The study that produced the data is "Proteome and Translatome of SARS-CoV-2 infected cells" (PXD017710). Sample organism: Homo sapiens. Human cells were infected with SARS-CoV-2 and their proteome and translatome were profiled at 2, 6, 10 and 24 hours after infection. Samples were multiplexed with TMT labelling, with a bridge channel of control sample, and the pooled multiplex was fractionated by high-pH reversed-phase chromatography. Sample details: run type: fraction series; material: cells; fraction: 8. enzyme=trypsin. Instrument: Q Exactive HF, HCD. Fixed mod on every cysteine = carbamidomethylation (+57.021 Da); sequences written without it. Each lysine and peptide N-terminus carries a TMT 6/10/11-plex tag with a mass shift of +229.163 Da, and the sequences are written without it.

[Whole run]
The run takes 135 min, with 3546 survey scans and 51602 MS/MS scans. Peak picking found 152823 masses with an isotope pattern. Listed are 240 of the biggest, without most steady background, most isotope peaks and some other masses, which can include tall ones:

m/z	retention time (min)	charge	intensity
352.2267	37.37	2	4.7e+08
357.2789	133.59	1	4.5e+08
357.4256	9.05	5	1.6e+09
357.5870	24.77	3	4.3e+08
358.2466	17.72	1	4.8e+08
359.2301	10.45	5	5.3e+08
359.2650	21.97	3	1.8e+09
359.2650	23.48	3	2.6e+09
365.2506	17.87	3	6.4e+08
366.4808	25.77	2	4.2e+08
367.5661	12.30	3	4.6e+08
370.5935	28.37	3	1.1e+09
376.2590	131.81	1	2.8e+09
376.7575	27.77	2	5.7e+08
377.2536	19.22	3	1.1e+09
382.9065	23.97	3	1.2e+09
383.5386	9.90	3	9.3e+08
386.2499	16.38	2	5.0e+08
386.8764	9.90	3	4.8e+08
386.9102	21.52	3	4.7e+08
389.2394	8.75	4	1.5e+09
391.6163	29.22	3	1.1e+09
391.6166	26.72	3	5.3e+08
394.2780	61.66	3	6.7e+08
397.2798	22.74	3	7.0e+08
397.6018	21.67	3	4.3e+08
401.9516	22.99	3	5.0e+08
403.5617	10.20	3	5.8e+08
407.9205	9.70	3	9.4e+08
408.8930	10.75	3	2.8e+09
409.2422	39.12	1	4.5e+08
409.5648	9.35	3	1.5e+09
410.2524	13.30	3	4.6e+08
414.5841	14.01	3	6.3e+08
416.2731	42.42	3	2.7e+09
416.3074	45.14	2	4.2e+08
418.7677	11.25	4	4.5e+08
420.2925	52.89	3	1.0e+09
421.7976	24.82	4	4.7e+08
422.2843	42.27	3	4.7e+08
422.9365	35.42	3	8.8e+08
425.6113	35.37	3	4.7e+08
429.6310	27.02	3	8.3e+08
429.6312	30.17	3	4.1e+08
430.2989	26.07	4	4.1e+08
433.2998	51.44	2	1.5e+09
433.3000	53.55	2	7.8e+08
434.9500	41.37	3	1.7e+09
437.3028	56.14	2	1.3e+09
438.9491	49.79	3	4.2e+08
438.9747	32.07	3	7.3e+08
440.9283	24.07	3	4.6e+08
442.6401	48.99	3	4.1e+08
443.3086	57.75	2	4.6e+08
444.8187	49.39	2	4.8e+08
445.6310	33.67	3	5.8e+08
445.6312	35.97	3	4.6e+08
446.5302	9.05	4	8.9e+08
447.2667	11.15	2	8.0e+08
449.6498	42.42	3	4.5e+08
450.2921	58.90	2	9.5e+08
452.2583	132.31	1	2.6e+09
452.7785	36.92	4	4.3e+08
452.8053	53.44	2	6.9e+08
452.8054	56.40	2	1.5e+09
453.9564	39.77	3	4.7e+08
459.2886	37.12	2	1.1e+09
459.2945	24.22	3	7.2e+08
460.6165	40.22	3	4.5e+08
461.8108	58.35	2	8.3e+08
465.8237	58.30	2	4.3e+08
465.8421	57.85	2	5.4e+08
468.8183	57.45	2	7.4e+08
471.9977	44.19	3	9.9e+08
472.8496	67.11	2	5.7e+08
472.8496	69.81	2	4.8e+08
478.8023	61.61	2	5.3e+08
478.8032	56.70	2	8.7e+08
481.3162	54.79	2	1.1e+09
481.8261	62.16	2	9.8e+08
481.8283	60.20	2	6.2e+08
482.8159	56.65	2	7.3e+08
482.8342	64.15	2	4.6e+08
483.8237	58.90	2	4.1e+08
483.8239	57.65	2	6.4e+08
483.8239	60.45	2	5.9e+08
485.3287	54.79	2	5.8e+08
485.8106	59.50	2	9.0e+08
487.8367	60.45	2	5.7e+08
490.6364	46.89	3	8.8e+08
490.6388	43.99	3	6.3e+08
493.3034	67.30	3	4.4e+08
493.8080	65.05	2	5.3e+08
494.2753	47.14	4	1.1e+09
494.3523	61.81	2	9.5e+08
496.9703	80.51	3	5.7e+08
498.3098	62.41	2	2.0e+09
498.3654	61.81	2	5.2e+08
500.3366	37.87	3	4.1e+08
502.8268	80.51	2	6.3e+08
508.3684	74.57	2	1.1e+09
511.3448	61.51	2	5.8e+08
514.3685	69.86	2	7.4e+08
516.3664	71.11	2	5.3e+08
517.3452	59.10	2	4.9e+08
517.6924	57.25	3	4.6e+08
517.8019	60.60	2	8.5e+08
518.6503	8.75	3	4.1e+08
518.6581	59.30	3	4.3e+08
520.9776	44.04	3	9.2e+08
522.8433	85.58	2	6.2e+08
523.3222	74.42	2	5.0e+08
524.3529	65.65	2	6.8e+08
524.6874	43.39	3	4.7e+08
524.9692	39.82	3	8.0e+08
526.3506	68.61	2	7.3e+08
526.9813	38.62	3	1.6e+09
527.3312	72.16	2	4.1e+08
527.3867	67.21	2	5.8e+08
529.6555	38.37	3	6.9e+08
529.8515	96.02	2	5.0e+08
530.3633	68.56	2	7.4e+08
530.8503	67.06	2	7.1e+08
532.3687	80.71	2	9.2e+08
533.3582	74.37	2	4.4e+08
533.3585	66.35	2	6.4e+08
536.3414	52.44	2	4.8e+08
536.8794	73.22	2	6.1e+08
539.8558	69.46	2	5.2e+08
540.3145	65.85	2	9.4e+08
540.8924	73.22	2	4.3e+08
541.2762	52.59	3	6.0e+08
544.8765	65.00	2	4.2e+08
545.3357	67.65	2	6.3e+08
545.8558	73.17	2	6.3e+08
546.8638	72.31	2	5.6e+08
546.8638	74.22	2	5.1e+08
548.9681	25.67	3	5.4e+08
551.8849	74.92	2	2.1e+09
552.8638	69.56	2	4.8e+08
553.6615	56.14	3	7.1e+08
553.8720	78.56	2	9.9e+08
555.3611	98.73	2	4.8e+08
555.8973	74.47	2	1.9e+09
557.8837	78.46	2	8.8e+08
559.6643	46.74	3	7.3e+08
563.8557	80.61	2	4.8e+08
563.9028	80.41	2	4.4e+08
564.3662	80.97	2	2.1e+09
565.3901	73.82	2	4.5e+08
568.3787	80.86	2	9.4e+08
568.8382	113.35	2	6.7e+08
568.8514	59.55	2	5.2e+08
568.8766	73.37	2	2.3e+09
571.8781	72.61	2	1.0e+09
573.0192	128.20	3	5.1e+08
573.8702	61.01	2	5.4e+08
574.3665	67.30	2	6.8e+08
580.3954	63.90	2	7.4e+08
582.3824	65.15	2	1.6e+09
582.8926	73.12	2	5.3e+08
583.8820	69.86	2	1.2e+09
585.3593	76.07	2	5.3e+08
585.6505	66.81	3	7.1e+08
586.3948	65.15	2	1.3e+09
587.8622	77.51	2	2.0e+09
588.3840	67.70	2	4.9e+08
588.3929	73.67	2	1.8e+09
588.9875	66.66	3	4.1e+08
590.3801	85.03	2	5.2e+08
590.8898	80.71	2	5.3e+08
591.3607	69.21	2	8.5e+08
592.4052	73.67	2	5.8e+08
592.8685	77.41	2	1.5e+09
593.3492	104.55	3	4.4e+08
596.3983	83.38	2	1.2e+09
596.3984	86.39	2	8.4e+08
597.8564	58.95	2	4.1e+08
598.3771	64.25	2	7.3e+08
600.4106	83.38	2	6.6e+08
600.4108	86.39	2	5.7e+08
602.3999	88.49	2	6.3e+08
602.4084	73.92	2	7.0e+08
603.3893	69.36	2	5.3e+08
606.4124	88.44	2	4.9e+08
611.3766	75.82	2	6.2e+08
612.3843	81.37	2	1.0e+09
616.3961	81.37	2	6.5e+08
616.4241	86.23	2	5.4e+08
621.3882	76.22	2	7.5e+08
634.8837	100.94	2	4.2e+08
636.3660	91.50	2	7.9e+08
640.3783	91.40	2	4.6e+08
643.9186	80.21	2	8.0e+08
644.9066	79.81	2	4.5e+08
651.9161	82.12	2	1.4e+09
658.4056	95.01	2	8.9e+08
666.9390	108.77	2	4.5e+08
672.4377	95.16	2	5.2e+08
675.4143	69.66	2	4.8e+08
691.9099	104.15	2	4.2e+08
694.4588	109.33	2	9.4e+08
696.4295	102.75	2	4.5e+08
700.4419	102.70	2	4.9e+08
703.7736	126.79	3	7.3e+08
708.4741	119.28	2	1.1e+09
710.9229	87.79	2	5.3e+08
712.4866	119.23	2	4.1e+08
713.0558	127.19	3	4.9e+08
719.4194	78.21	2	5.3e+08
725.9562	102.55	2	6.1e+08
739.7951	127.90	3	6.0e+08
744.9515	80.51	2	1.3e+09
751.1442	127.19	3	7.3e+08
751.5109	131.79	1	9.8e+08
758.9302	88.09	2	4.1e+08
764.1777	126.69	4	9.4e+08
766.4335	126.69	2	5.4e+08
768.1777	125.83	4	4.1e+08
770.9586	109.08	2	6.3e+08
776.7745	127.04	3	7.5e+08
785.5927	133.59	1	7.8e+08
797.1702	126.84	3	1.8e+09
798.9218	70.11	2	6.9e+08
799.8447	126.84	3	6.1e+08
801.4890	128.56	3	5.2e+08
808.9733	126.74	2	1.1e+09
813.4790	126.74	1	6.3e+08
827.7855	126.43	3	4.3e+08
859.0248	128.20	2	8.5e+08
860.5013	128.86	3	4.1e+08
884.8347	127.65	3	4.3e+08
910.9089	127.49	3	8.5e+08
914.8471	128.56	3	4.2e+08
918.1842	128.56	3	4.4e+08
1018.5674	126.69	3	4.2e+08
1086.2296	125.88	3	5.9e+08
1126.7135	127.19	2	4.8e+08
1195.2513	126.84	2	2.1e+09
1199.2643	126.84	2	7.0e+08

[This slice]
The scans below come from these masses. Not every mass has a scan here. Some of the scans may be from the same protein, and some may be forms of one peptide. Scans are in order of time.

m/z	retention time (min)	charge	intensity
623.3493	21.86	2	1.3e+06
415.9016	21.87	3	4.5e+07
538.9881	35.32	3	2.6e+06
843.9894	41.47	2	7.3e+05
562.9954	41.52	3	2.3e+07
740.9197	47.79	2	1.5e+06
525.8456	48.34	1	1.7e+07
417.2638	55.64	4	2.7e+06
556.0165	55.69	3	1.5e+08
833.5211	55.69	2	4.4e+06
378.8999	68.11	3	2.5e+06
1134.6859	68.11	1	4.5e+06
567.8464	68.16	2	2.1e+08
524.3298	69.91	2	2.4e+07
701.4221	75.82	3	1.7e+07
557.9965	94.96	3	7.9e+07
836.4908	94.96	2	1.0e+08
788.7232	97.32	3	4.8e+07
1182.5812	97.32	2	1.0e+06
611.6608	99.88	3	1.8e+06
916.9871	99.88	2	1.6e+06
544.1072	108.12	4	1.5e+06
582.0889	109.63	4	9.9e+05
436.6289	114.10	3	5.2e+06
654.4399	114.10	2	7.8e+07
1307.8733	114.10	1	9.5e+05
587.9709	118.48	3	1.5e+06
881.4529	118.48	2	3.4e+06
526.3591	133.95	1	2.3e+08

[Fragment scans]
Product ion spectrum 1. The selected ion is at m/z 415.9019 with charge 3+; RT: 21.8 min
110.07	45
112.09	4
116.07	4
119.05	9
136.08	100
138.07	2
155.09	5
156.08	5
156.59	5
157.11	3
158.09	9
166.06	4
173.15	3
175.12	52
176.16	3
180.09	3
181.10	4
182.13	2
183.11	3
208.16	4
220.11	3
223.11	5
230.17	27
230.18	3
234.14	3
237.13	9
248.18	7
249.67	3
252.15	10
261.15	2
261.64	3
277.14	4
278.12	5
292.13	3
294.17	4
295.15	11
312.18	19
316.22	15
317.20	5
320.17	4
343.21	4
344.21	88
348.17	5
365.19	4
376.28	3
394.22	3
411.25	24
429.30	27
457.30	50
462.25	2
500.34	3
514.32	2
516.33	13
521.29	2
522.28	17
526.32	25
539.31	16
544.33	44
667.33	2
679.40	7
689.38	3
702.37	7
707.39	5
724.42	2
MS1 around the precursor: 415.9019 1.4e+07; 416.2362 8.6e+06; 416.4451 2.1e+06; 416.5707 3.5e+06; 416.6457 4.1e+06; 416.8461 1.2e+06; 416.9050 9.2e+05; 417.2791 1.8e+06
Interpretation: NLSYQVHR
Chance of being right: 99%
Lower-ranked matches: none close
Peak annotations: 175.12 is y1; 312.18 is y2; 156.59 is y2++; 411.25 is y3; 539.31 is y4; 702.37 is y5; 344.21 is b1; 457.30 is b2; 544.33 is b3; 707.39 is b4; 157.11 is y1-H2O; 158.09 is y1-NH3; 294.17 is y2-H2O; 295.15 is y2-NH3; 394.22 is y3-NH3; 521.29 is y4-H2O; 522.28 is y4-NH3; 261.64 is y4-NH3++; 526.32 is b3-H2O; 689.38 is b4-H2O; 316.22 is a1; 429.30 is a2; 516.33 is a3; 679.40 is a4; 237.13 is VH internal; 292.13 is YQ internal; 365.19 is QVH internal; 110.07 is immonium H; 112.09 is immonium R-NH3; 136.08 is immonium Y; 230.17 is whole tag

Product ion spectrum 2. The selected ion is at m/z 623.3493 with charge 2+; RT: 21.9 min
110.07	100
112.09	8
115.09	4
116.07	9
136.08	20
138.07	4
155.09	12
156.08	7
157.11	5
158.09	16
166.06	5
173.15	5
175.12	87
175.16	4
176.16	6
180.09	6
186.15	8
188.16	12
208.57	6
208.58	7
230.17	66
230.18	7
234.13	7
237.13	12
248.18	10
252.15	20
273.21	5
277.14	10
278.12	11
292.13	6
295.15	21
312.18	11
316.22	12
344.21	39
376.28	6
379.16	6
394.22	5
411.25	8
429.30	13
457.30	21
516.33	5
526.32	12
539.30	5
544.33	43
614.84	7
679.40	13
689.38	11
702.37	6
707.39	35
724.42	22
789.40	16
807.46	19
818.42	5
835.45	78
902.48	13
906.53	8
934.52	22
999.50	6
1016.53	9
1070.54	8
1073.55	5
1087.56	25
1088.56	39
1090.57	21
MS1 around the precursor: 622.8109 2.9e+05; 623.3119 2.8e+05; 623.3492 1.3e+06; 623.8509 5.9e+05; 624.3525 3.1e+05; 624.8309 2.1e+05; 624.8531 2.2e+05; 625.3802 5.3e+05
The same neutral mass as scan 1, at another charge and at about the same time. The peaks in common include scan 1's b2, b3, b4, y1, y2, y3, y4 and y5.
Interpretation: NLSYQVHR
Chance of being right: 99%
Lower-ranked matches: none close
Peak annotations: 175.12 is y1; 312.18 is y2; 411.25 is y3; 539.30 is y4; 702.37 is y5; 789.40 is y6; 902.48 is y7; 344.21 is b1; 457.30 is b2; 544.33 is b3; 707.39 is b4; 835.45 is b5; 934.52 is b6; 157.11 is y1-H2O; 158.09 is y1-NH3; 295.15 is y2-NH3; 394.22 is y3-NH3; 526.32 is b3-H2O; 689.38 is b4-H2O; 818.42 is b5-NH3; 316.22 is a1; 429.30 is a2; 516.33 is a3; 679.40 is a4; 807.46 is a5; 906.53 is a6; 614.84 is precursor-NH3++; 237.13 is VH internal; 292.13 is YQ internal; 379.16 is SYQ internal; 110.07 is immonium H; 112.09 is immonium R-NH3; 136.08 is immonium Y; 230.17 is whole tag

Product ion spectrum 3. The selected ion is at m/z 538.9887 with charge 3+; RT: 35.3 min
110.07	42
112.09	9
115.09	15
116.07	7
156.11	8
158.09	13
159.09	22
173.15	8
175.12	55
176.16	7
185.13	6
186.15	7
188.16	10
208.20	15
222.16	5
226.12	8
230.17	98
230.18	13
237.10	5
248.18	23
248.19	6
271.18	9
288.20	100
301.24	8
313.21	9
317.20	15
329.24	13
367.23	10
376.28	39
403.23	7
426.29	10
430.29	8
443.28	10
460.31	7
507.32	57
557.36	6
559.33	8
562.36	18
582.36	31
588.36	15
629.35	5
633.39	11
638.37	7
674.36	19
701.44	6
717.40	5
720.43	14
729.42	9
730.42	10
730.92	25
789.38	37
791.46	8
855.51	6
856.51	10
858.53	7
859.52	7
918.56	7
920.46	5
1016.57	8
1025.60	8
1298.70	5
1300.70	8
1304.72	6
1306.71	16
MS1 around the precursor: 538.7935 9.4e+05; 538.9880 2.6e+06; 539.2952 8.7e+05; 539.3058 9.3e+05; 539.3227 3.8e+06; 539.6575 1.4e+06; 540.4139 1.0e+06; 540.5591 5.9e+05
Interpretation: VNRPQASAWK
Chance of being right: 99%
Lower-ranked matches: none close
Peak annotations: 376.28 is y1; 562.36 is y2; 633.39 is y3; 317.20 is y3++; 720.43 is y4; 791.46 is y5; 1016.57 is y7; 329.24 is b1; 443.28 is b2; 582.36 is b3-NH3; 301.24 is a1; 112.09 is immonium R-NH3; 159.09 is immonium W; 230.17 is whole tag

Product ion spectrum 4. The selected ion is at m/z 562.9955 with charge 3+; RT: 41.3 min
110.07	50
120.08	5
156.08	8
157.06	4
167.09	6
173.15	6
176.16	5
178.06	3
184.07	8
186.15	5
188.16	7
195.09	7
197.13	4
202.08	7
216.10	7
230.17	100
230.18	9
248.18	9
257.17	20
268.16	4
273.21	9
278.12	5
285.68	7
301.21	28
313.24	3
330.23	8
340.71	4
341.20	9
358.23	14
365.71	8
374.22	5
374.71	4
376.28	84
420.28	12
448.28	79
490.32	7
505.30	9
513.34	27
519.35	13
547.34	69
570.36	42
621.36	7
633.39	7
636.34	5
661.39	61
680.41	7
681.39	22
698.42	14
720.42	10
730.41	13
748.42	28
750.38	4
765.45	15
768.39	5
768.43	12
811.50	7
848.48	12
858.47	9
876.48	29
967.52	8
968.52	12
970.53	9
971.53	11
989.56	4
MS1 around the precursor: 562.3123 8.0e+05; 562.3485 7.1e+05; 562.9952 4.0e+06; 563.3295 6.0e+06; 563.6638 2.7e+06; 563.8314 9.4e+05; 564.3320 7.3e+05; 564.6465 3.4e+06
Interpretation: AFVNSQIQGHK
Chance of being right: 99%
Lower-ranked matches: none close
Peak annotations: 376.28 is y1; 513.34 is y2; 257.17 is y2++; 570.36 is y3; 285.68 is y3++; 698.42 is y4; 811.50 is y5; 301.21 is b1; 448.28 is b2; 547.34 is b3; 661.39 is b4; 748.42 is b5; 876.48 is b6; 989.56 is b7; 680.41 is y4-H2O; 681.39 is y4-NH3; 341.20 is y4-NH3++; 730.41 is b5-H2O; 858.47 is b6-H2O; 273.21 is a1; 420.28 is a2; 519.35 is a3; 633.39 is a4; 720.42 is a5; 848.48 is a6; 167.09 is GH-CO internal; 184.07 is NS-H2O internal; 195.09 is GH internal; 202.08 is NS internal; 216.10 is SQ internal; 110.07 is immonium H; 120.08 is immonium F; 230.17 is whole tag

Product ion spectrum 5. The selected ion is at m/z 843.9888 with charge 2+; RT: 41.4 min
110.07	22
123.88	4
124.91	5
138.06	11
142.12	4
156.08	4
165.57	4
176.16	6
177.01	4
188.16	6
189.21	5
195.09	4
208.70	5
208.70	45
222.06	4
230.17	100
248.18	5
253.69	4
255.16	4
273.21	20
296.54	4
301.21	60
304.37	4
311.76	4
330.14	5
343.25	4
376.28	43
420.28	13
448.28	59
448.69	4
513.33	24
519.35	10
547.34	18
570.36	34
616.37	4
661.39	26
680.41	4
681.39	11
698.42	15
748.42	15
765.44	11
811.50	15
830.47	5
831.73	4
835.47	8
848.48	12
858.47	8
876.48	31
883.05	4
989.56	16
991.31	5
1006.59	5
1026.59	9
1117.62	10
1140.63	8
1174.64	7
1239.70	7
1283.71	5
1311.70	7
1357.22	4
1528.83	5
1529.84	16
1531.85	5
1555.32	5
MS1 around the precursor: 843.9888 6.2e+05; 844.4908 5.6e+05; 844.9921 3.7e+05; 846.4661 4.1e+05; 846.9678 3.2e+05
Same neutral mass as scan 4, in a different charge state and at about the same time. Recurring here: that scan's b5, b6, b7, y1, y2, y3, y4 and y5.
Interpretation: AFVNSQIQGHK
Chance of being right: 99%
Lower-ranked matches: none close
Peak annotations: 376.28 is y1; 513.33 is y2; 570.36 is y3; 698.42 is y4; 811.50 is y5; 1026.59 is y7; 1140.63 is y8; 1239.70 is y9; 301.21 is b1; 448.28 is b2; 547.34 is b3; 661.39 is b4; 748.42 is b5; 876.48 is b6; 989.56 is b7; 1117.62 is b8; 1174.64 is b9; 1311.70 is b10; 680.41 is y4-H2O; 681.39 is y4-NH3; 858.47 is b6-H2O; 273.21 is a1; 420.28 is a2; 519.35 is a3; 848.48 is a6; 1283.71 is a10; 835.47 is precursor-NH3++; 195.09 is GH internal; 330.14 is NSQ internal; 110.07 is immonium H; 230.17 is whole tag

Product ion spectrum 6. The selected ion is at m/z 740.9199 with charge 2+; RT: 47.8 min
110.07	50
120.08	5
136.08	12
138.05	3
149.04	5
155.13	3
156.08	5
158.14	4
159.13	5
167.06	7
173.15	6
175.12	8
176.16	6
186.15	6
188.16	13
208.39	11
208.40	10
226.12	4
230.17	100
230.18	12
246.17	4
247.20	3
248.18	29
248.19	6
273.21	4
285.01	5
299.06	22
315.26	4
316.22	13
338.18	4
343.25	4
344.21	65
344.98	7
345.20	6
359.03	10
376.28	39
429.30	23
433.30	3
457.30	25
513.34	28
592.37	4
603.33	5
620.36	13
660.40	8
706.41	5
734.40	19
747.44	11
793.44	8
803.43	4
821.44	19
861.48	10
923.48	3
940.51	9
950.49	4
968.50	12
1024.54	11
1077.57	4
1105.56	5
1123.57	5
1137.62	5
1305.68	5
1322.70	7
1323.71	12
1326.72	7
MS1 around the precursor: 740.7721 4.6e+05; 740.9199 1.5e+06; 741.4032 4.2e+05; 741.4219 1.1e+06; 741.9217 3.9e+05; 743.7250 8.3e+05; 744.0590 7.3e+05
Interpretation: NIYNSFHK
Chance of being right: 99%
Lower-ranked matches: none close
Peak annotations: 376.28 is y1; 513.34 is y2; 660.40 is y3; 747.44 is y4; 861.48 is y5; 1024.54 is y6; 1137.62 is y7; 344.21 is b1; 457.30 is b2; 620.36 is b3; 734.40 is b4; 821.44 is b5; 968.50 is b6; 1105.56 is b7; 603.33 is b3-NH3; 803.43 is b5-H2O; 950.49 is b6-H2O; 316.22 is a1; 429.30 is a2; 592.37 is a3; 706.41 is a4; 793.44 is a5; 940.51 is a6; 1077.57 is a7; 110.07 is immonium H; 120.08 is immonium F; 136.08 is immonium Y; 230.17 is whole tag

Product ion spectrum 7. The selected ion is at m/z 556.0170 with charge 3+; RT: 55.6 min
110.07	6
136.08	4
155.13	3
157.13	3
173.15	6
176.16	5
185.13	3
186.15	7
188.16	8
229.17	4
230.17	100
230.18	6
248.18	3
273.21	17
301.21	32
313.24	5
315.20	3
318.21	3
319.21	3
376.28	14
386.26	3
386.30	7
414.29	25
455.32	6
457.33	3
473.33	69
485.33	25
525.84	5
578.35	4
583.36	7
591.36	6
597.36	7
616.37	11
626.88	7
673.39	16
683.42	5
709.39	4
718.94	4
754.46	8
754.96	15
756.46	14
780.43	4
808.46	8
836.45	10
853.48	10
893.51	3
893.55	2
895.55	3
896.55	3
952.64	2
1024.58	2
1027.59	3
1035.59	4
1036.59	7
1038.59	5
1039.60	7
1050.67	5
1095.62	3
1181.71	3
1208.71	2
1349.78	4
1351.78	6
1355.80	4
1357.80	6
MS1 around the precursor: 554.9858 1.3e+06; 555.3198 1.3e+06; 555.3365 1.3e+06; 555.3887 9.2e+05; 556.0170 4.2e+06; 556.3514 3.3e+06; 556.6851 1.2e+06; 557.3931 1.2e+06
Interpretation: ALAMGYKPK
Chance of being right: 99%
Lower-ranked matches: none close
Peak annotations: 376.28 is y1; 473.33 is y2; 1050.67 is y5; 525.84 is y5++; 1181.71 is y6; 591.36 is y6++; 626.88 is y7++; 683.42 is y8++; 301.21 is b1; 414.29 is b2; 485.33 is b3; 616.37 is b4; 673.39 is b5; 836.45 is b6; 597.36 is b7++; 455.32 is y2-H2O; 273.21 is a1; 386.30 is a2; 457.33 is a3; 808.46 is a6; 157.13 is LA-CO internal; 185.13 is LA internal; 578.35 is GYK internal; 709.39 is MGYK internal; 136.08 is immonium Y; 230.17 is whole tag

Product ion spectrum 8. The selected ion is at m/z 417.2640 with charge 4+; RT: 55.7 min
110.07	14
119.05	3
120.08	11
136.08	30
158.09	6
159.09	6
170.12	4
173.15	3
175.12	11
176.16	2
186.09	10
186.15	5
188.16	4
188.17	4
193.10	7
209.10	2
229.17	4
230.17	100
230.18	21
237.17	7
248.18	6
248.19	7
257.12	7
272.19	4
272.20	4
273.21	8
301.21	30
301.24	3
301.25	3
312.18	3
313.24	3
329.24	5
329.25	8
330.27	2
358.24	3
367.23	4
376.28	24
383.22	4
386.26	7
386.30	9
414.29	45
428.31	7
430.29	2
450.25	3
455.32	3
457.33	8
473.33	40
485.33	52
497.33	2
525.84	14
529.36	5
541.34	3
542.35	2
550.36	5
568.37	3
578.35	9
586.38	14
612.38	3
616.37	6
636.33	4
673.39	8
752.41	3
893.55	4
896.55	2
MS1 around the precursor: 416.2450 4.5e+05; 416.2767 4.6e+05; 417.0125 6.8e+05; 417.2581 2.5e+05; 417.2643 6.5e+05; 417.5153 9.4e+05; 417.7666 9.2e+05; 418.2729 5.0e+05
Same neutral mass as scan 7, at another charge and at about the same time. The peaks in common include scan 7's b1, b2, b3, b4, b5, y1, y2 and y5++.
Interpretation: ALAMGYKPK
Chance of being right: 99%
Lower-ranked matches: none close
Peak annotations: 376.28 is y1; 473.33 is y2; 237.17 is y2++; 497.33 is y4++; 525.84 is y5++; 301.21 is b1; 414.29 is b2; 485.33 is b3; 616.37 is b4; 673.39 is b5; 455.32 is y2-H2O; 273.21 is a1; 386.30 is a2; 457.33 is a3; 578.35 is GYK internal; 136.08 is immonium Y; 230.17 is whole tag

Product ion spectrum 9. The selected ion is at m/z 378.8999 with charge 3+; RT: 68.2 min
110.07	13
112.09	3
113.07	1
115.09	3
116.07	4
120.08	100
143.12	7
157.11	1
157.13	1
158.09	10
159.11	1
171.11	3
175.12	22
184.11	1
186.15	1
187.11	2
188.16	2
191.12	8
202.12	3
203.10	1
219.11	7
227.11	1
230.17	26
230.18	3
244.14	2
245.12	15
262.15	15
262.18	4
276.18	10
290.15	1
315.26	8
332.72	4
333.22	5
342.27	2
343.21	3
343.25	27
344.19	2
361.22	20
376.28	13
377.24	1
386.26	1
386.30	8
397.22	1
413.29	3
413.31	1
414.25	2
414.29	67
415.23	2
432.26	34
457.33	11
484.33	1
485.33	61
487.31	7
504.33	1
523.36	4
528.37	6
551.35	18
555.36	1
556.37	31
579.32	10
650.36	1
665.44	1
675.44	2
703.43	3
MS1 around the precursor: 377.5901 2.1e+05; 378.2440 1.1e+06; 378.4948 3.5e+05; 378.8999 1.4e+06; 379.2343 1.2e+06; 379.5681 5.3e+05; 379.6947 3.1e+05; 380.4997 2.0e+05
Interpretation: LAAAFAVSR
Chance of being right: 99%
Lower-ranked matches: none close
Peak annotations: 175.12 is y1; 262.15 is y2; 361.22 is y3; 432.26 is y4; 579.32 is y5; 650.36 is y6; 343.25 is b1; 414.29 is b2; 485.33 is b3; 556.37 is b4; 703.43 is b5; 157.11 is y1-H2O; 158.09 is y1-NH3; 244.14 is y2-H2O; 245.12 is y2-NH3; 343.21 is y3-H2O; 344.19 is y3-NH3; 414.25 is y4-H2O; 415.23 is y4-NH3; 315.26 is a1; 386.30 is a2; 457.33 is a3; 528.37 is a4; 675.44 is a5; 143.12 is AV-CO internal; 159.11 is VS-CO internal; 171.11 is AV internal; 187.11 is VS internal; 191.12 is AF-CO internal; 219.11 is AF internal; 290.15 is AAF internal; 112.09 is immonium R-NH3; 120.08 is immonium F; 230.17 is whole tag

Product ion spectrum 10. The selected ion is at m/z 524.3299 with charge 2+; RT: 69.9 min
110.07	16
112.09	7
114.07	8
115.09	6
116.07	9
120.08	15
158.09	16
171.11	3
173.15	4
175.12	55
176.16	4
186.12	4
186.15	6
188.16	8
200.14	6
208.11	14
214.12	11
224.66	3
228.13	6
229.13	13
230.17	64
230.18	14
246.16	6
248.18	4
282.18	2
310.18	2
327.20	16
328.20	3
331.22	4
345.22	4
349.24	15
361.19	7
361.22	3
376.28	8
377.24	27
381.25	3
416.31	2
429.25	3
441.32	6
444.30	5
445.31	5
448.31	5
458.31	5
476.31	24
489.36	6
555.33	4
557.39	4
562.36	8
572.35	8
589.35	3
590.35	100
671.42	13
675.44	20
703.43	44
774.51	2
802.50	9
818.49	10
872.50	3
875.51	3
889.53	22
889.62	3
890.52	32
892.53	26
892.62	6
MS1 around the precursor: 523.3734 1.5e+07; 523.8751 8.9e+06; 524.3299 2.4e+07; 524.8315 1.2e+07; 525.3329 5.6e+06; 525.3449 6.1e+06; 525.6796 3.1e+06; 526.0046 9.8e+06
Interpretation: FVNLVAR
Chance of being right: 99%
Lower-ranked matches: none close
Peak annotations: 175.12 is y1; 246.16 is y2; 345.22 is y3; 458.31 is y4; 572.35 is y5; 671.42 is y6; 377.24 is b1; 476.31 is b2; 590.35 is b3; 703.43 is b4; 802.50 is b5; 158.09 is y1-NH3; 229.13 is y2-NH3; 328.20 is y3-NH3; 555.33 is y5-NH3; 349.24 is a1; 448.31 is a2; 562.36 is a3; 675.44 is a4; 774.51 is a5; 171.11 is VA internal; 186.12 is VN-CO internal; 200.14 is NL-CO internal; 214.12 is VN internal; 228.13 is NL internal; 327.20 is VNL internal; 112.09 is immonium R-NH3; 120.08 is immonium F; 230.17 is whole tag

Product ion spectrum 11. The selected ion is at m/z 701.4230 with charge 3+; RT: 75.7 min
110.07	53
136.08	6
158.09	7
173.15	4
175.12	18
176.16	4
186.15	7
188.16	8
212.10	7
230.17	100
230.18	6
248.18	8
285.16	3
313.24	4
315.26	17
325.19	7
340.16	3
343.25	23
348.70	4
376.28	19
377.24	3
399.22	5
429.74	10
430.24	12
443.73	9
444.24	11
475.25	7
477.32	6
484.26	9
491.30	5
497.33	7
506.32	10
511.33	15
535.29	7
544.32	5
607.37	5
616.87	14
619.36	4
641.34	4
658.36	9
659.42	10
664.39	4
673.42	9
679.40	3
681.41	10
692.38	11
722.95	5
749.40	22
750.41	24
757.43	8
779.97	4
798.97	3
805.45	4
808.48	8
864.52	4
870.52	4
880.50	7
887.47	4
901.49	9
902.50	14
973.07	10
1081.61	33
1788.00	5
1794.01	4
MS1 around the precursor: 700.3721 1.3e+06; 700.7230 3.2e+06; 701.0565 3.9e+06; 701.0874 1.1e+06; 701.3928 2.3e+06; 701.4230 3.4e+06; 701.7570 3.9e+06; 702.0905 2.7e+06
Interpretation: LYTGKPNLVNGLQAR
Chance of being right: 99%
Lower-ranked matches: none close
Peak annotations: 175.12 is y1; 544.32 is y5; 658.36 is y6; 757.43 is y7; 870.52 is y8; 1081.61 is y10; 798.97 is y13++; 880.50 is y14++; 343.25 is b1; 506.32 is b2; 607.37 is b3; 664.39 is b4; 511.33 is b5++; 616.87 is b7++; 673.42 is b8++; 722.95 is b9++; 779.97 is b10++; 808.48 is b11++; 158.09 is y1-NH3; 641.34 is y6-NH3; 315.26 is a1; 285.16 is NGL internal; 325.19 is PNL internal; 679.40 is YTGK internal; 136.08 is immonium Y; 230.17 is whole tag

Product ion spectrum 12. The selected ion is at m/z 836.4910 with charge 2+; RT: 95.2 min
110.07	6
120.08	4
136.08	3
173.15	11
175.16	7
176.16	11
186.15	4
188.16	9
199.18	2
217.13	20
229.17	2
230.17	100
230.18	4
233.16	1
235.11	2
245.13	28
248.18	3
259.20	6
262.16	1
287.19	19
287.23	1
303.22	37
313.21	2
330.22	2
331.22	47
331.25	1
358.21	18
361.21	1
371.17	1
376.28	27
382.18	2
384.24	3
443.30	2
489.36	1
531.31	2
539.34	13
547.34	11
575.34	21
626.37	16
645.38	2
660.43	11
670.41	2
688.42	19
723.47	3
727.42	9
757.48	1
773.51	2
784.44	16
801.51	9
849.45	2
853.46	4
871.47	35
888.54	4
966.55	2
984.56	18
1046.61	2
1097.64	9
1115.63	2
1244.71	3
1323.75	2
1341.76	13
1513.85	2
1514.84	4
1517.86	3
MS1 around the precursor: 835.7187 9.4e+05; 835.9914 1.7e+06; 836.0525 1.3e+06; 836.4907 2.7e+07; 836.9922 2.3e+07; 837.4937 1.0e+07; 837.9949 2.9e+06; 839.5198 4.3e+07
Interpretation: TPFLLSGTSYK
Chance of being right: 99%
Lower-ranked matches: none close
Peak annotations: 376.28 is y1; 539.34 is y2; 626.37 is y3; 727.42 is y4; 784.44 is y5; 871.47 is y6; 984.56 is y7; 1097.64 is y8; 1244.71 is y9; 1341.76 is y10; 331.22 is b1; 575.34 is b3; 688.42 is b4; 801.51 is b5; 888.54 is b6; 1046.61 is b8; 853.46 is y6-H2O; 966.55 is y7-H2O; 1323.75 is y10-H2O; 670.41 is b4-H2O; 1115.63 is b9-H2O; 303.22 is a1; 547.34 is a3; 660.43 is a4; 773.51 is a5; 217.13 is PF-CO internal; 245.13 is PF internal; 358.21 is PFL internal; 120.08 is immonium F; 136.08 is immonium Y; 230.17 is whole tag

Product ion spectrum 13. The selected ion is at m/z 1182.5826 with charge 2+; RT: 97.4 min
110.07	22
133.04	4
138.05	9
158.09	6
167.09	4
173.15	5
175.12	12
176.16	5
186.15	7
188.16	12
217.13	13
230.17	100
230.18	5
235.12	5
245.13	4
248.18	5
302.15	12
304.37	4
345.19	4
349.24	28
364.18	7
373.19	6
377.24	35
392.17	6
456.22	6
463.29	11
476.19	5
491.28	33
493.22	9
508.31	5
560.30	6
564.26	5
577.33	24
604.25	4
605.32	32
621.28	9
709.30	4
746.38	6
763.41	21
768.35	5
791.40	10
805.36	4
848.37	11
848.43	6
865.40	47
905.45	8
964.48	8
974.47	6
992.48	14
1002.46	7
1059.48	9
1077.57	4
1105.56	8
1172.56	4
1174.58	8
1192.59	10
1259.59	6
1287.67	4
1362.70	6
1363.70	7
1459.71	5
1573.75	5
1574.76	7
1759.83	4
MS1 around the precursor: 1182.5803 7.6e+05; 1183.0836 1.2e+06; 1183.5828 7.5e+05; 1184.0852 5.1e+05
Interpretation: FNNWGGSLSLGHPFGATGCR
Chance of being right: 99%
Lower-ranked matches: none close
Peak annotations: 175.12 is y1; 392.17 is y3; 493.22 is y4; 564.26 is y5; 621.28 is y6; 768.35 is y7; 865.40 is y8; 1002.46 is y9; 1059.48 is y10; 1172.56 is y11; 1259.59 is y12; 1459.71 is y14; 1573.75 is y16; 1759.83 is y17; 377.24 is b1; 491.28 is b2; 605.32 is b3; 791.40 is b4; 848.43 is b5; 905.45 is b6; 992.48 is b7; 1105.56 is b8; 1192.59 is b9; 1362.70 is b11; 158.09 is y1-NH3; 476.19 is y4-NH3; 604.25 is y6-NH3; 848.37 is y8-NH3; 974.47 is b7-H2O; 1174.58 is b9-H2O; 1287.67 is b10-H2O; 349.24 is a1; 463.29 is a2; 577.33 is a3; 763.41 is a4; 964.48 is a7; 1077.57 is a8; 217.13 is PF-CO internal; 235.12 is HP internal; 245.13 is PF internal; 302.15 is PFG internal; 373.19 is PFGA internal; 110.07 is immonium H; 133.04 is immonium C(cam); 230.17 is whole tag; 1363.70 is b11 13C; 1574.76 is y16 13C

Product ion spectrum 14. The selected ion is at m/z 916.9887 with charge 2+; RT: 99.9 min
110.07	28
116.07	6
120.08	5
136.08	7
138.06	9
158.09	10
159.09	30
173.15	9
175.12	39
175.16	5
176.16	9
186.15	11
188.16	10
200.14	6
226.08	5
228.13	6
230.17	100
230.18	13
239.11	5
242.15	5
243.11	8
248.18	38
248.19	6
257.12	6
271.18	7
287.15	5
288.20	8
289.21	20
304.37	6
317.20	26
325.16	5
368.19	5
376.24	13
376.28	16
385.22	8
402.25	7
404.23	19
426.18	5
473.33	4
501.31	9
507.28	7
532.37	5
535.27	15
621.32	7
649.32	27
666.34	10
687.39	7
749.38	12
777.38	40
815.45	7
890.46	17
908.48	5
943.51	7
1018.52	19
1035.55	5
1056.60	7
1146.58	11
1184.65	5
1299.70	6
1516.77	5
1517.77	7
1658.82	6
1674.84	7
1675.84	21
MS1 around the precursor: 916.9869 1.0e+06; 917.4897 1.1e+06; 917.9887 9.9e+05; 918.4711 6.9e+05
Interpretation: SSMNQLQQWVNLR
Chance of being right: 99%
Lower-ranked matches: none close
Peak annotations: 175.12 is y1; 288.20 is y2; 402.25 is y3; 501.31 is y4; 687.39 is y5; 815.45 is y6; 943.51 is y7; 1056.60 is y8; 1184.65 is y9; 1516.77 is y12; 317.20 is b1; 404.23 is b2; 535.27 is b3; 649.32 is b4; 777.38 is b5; 890.46 is b6; 1018.52 is b7; 1146.58 is b8; 158.09 is y1-NH3; 271.18 is y2-NH3; 385.22 is y3-NH3; 289.21 is a1; 376.24 is a2; 507.28 is a3; 621.32 is a4; 749.38 is a5; 908.48 is precursor-NH3++; 200.14 is NL-CO internal; 228.13 is NL internal; 242.15 is QL internal; 243.11 is NQ internal; 257.12 is QQ internal; 159.09 is immonium W; 230.17 is whole tag; 1517.77 is y12 13C

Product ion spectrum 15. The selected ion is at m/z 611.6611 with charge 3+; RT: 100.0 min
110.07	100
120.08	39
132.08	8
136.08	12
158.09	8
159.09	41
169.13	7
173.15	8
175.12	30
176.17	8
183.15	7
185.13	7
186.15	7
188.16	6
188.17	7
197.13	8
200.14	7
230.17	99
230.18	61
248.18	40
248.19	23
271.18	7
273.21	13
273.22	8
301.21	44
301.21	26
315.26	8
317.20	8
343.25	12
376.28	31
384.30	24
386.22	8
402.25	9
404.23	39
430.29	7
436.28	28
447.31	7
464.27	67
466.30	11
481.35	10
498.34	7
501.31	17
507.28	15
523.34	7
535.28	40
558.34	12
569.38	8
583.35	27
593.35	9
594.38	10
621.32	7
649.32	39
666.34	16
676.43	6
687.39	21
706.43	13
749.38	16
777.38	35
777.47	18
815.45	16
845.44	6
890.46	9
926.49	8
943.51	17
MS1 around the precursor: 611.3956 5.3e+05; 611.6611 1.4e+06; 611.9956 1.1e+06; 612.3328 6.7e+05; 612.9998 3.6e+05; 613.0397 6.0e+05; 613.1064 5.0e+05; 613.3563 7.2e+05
The same neutral mass as scan 14, at another charge and at about the same time. The peaks in common include scan 14's b5, b6, y1, y3, y4, y5, y6 and y7.
Interpretation: SSMNQLQQWVNLR
Chance of being right: 99%
Lower-ranked matches: none close
Peak annotations: 175.12 is y1; 402.25 is y3; 501.31 is y4; 687.39 is y5; 815.45 is y6; 943.51 is y7; 317.20 is b1; 404.23 is b2; 535.28 is b3; 649.32 is b4; 777.38 is b5; 890.46 is b6; 158.09 is y1-NH3; 271.18 is y2-NH3; 926.49 is y7-NH3; 386.22 is b2-H2O; 507.28 is a3; 621.32 is a4; 749.38 is a5; 159.09 is immonium W; 230.17 is whole tag

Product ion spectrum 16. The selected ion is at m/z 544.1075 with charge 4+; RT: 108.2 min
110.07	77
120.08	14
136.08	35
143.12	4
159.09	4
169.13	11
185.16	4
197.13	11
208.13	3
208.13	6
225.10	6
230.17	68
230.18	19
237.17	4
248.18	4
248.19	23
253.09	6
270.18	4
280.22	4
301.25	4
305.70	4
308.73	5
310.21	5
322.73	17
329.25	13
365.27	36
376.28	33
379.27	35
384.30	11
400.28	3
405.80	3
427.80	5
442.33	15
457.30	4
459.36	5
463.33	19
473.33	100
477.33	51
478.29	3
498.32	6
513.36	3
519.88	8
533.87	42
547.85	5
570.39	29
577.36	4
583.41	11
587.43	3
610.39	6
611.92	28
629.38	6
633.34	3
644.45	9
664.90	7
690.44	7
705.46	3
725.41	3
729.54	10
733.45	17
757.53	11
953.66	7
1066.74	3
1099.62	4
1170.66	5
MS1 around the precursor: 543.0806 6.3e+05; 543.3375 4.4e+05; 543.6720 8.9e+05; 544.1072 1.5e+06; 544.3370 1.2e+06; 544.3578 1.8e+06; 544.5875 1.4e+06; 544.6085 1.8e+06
Interpretation: KGIPVLVGLLDHPK
Chance of being right: 99%
Lower-ranked matches: none close
Peak annotations: 376.28 is y1; 473.33 is y2; 237.17 is y2++; 610.39 is y3; 305.70 is y3++; 725.41 is y4; 587.43 is b1; 644.45 is b2; 322.73 is b2++; 757.53 is b3; 379.27 is b3++; 427.80 is b4++; 953.66 is b5; 477.33 is b5++; 1066.74 is b6; 533.87 is b6++; 583.41 is b7++; 611.92 is b8++; 729.54 is a3; 169.13 is PV-CO internal; 197.13 is PV internal; 225.10 is DH-CO internal; 253.09 is DH internal; 270.18 is LVG internal; 310.21 is IPV internal; 110.07 is immonium H; 230.17 is whole tag

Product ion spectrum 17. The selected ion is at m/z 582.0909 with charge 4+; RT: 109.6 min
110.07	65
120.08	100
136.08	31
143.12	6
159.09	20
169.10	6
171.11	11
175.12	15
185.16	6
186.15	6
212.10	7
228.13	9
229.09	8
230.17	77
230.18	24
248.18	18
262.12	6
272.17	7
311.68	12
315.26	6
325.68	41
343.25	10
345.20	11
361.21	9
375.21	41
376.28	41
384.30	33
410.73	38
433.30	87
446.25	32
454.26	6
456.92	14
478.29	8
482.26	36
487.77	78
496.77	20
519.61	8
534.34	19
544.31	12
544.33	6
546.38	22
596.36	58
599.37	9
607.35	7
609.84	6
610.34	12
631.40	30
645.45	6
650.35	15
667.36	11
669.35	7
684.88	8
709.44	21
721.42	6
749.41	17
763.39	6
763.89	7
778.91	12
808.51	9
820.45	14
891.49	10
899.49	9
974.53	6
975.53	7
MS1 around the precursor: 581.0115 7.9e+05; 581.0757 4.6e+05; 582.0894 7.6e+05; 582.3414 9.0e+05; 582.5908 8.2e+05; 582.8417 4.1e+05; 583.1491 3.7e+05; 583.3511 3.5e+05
Interpretation: DHPAVAATLNNLAVLYGK
Chance of being right: 99%
Lower-ranked matches: none close
Peak annotations: 376.28 is y1; 433.30 is y2; 596.36 is y3; 709.44 is y4; 808.51 is y5; 345.20 is b1; 482.26 is b2; 650.35 is b4; 325.68 is b4++; 749.41 is b5; 375.21 is b5++; 820.45 is b6; 410.73 is b6++; 891.49 is b7; 446.25 is b7++; 496.77 is b8++; 610.34 is b10++; 667.36 is b11++; 975.53 is b17++; 974.53 is b8-H2O; 487.77 is b8-H2O++; 544.31 is b9-H2O++; 454.26 is a2; 721.42 is a5; 143.12 is AV-CO internal; 169.10 is PA internal; 171.11 is AV internal; 228.13 is LN internal; 229.09 is NN internal; 110.07 is immonium H; 136.08 is immonium Y; 230.17 is whole tag

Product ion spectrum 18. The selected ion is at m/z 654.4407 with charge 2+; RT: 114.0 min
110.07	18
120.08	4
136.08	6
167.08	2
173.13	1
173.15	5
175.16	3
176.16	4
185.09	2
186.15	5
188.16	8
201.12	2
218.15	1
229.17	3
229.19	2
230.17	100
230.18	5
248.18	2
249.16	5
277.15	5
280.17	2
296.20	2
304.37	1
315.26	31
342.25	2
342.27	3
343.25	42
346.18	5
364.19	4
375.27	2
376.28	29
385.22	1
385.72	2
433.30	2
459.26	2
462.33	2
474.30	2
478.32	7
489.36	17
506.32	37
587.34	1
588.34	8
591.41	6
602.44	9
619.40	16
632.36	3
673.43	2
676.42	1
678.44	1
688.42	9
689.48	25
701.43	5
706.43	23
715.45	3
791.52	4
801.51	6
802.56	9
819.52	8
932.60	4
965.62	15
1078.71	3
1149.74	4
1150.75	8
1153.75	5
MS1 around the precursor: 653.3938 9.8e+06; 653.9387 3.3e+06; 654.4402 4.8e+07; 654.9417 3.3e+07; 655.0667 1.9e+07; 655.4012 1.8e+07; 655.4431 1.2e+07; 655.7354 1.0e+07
Interpretation: IYISLLK
Chance of being right: 99%
Lower-ranked matches: none close
Peak annotations: 376.28 is y1; 489.36 is y2; 602.44 is y3; 689.48 is y4; 802.56 is y5; 965.62 is y6; 343.25 is b1; 506.32 is b2; 619.40 is b3; 706.43 is b4; 819.52 is b5; 932.60 is b6; 688.42 is b4-H2O; 801.51 is b5-H2O; 315.26 is a1; 478.32 is a2; 591.41 is a3; 678.44 is a4; 791.52 is a5; 173.13 is IS-CO internal; 201.12 is IS internal; 249.16 is YI-CO internal; 277.15 is YI internal; 346.18 is YIS-H2O internal; 364.19 is YIS internal; 136.08 is immonium Y; 230.17 is whole tag

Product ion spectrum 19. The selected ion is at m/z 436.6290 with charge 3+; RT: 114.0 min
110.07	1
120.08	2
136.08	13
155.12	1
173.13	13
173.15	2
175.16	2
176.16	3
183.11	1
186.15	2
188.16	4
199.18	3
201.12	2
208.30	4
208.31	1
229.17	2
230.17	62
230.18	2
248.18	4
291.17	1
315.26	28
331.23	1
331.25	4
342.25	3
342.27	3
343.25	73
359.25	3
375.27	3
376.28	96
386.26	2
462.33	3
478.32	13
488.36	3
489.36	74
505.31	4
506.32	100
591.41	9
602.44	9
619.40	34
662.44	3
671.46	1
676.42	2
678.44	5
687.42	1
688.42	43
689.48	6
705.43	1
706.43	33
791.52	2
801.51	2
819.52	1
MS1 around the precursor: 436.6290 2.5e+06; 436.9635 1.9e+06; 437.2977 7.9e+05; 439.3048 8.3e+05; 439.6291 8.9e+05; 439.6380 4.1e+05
The same neutral mass as scan 18, in a different charge state and at about the same time. Recurring here: scan 18's b2, b3, b4, b5, y1, y2, y3 and y4.
Interpretation: IYISLLK
Chance of being right: 99%
Lower-ranked matches: none close
Peak annotations: 376.28 is y1; 489.36 is y2; 602.44 is y3; 689.48 is y4; 343.25 is b1; 506.32 is b2; 619.40 is b3; 706.43 is b4; 819.52 is b5; 359.25 is y1-NH3; 671.46 is y4-H2O; 688.42 is b4-H2O; 801.51 is b5-H2O; 315.26 is a1; 478.32 is a2; 591.41 is a3; 678.44 is a4; 791.52 is a5; 173.13 is IS-CO internal; 183.11 is IS-H2O internal; 201.12 is IS internal; 136.08 is immonium Y; 230.17 is whole tag

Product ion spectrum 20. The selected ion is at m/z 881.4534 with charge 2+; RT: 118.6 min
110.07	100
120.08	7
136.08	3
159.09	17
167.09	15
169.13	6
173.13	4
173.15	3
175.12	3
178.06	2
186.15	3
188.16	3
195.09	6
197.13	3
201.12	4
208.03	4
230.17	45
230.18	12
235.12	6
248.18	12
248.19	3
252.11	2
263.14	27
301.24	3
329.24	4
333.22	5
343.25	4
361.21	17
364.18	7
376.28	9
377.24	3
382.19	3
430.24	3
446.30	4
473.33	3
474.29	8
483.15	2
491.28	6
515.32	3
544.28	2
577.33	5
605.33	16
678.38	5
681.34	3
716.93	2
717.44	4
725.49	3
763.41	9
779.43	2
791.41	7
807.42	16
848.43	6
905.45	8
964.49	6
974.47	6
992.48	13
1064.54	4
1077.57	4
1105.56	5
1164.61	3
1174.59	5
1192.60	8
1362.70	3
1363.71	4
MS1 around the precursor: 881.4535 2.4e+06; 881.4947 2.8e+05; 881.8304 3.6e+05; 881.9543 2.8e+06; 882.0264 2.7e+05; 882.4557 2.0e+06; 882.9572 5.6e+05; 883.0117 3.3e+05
Against scan 13, this peptide measures about 602.26 Da lighter. The peaks in common include scan 13's b3, b4, b5, b6, b7, b8, b9 and b11. Shifted by that mass: scan 13's y8 to 263.14 (y2 here).
Interpretation: FNNWGGSLSLGHPF
Chance of being right: 99%
Lower-ranked matches: none close
Peak annotations: 263.14 is y2; 377.24 is b1; 491.28 is b2; 605.33 is b3; 791.41 is b4; 848.43 is b5; 905.45 is b6; 992.48 is b7; 1105.56 is b8; 1192.60 is b9; 1362.70 is b11; 382.19 is y3-H2O; 974.47 is b7-H2O; 1174.59 is b9-H2O; 577.33 is a3; 763.41 is a4; 964.49 is a7; 1077.57 is a8; 1164.61 is a9; 167.09 is GH-CO internal; 173.13 is SL-CO internal; 195.09 is GH internal; 201.12 is SL internal; 235.12 is HP internal; 110.07 is immonium H; 120.08 is immonium F; 159.09 is immonium W; 230.17 is whole tag; 1363.71 is b11 13C

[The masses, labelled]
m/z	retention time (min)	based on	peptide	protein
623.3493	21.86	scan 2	NLSYQVHR	CTNND1
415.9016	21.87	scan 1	NLSYQVHR	CTNND1
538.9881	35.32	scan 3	VNRPQASAWK	CHD8
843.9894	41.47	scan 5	AFVNSQIQGHK	SNX8
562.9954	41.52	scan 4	AFVNSQIQGHK	SNX8
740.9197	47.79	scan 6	NIYNSFHK	SNX8
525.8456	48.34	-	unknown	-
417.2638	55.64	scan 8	ALAMGYKPK	HADHB
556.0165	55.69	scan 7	ALAMGYKPK	HADHB
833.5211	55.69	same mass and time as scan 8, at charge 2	ALAMGYKPK	HADHB
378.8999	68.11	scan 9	LAAAFAVSR	HADHB
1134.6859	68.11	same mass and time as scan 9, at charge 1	LAAAFAVSR	HADHB
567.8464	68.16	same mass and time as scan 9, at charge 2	LAAAFAVSR	HADHB
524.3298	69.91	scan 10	FVNLVAR	SNX8
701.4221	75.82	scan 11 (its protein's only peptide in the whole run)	LYTGKPNLVNGLQAR	ERG28 (rests on one peptide)
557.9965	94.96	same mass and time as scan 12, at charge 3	TPFLLSGTSYK	HADHB
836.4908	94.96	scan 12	TPFLLSGTSYK	HADHB
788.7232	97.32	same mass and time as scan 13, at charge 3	FNNWGGSLSLGHPFGATGCR	HADHB
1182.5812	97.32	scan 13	FNNWGGSLSLGHPFGATGCR	HADHB
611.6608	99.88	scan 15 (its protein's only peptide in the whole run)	SSMNQLQQWVNLR	PLEKHA6 (rests on one peptide)
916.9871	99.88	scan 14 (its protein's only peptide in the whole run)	SSMNQLQQWVNLR	PLEKHA6 (rests on one peptide)
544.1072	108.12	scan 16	KGIPVLVGLLDHPK	CTNND1
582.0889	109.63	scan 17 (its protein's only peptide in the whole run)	DHPAVAATLNNLAVLYGK	KLC4 (or a close relative) (rests on one peptide)
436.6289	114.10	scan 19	IYISLLK	CTNND1
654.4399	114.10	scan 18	IYISLLK	CTNND1
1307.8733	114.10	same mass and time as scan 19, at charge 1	IYISLLK	CTNND1
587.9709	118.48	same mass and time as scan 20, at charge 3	FNNWGGSLSLGHPF	HADHB
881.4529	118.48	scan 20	FNNWGGSLSLGHPF	HADHB
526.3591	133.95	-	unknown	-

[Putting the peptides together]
- Scans 1, 2, 16, 18 and 19: 3 peptides of Catenin delta-1 (CTNND1, O60716). These scans cover residues 408-421, 585-592 and 667-673 of its 968 residues.
- Scans 4, 5, 6 and 10: 3 peptides of Sorting nexin-8 (SNX8, Q9Y5X2). These scans cover residues 155-161, 227-234 and 417-427 of its 465 residues.
- Scans 7, 8, 9, 12, 13 and 20: 5 peptides of Trifunctional enzyme subunit beta, mitochondrial (HADHB, P55084). These scans cover residues 62-72, 230-238, 326-334 and 417-436 of its 474 residues.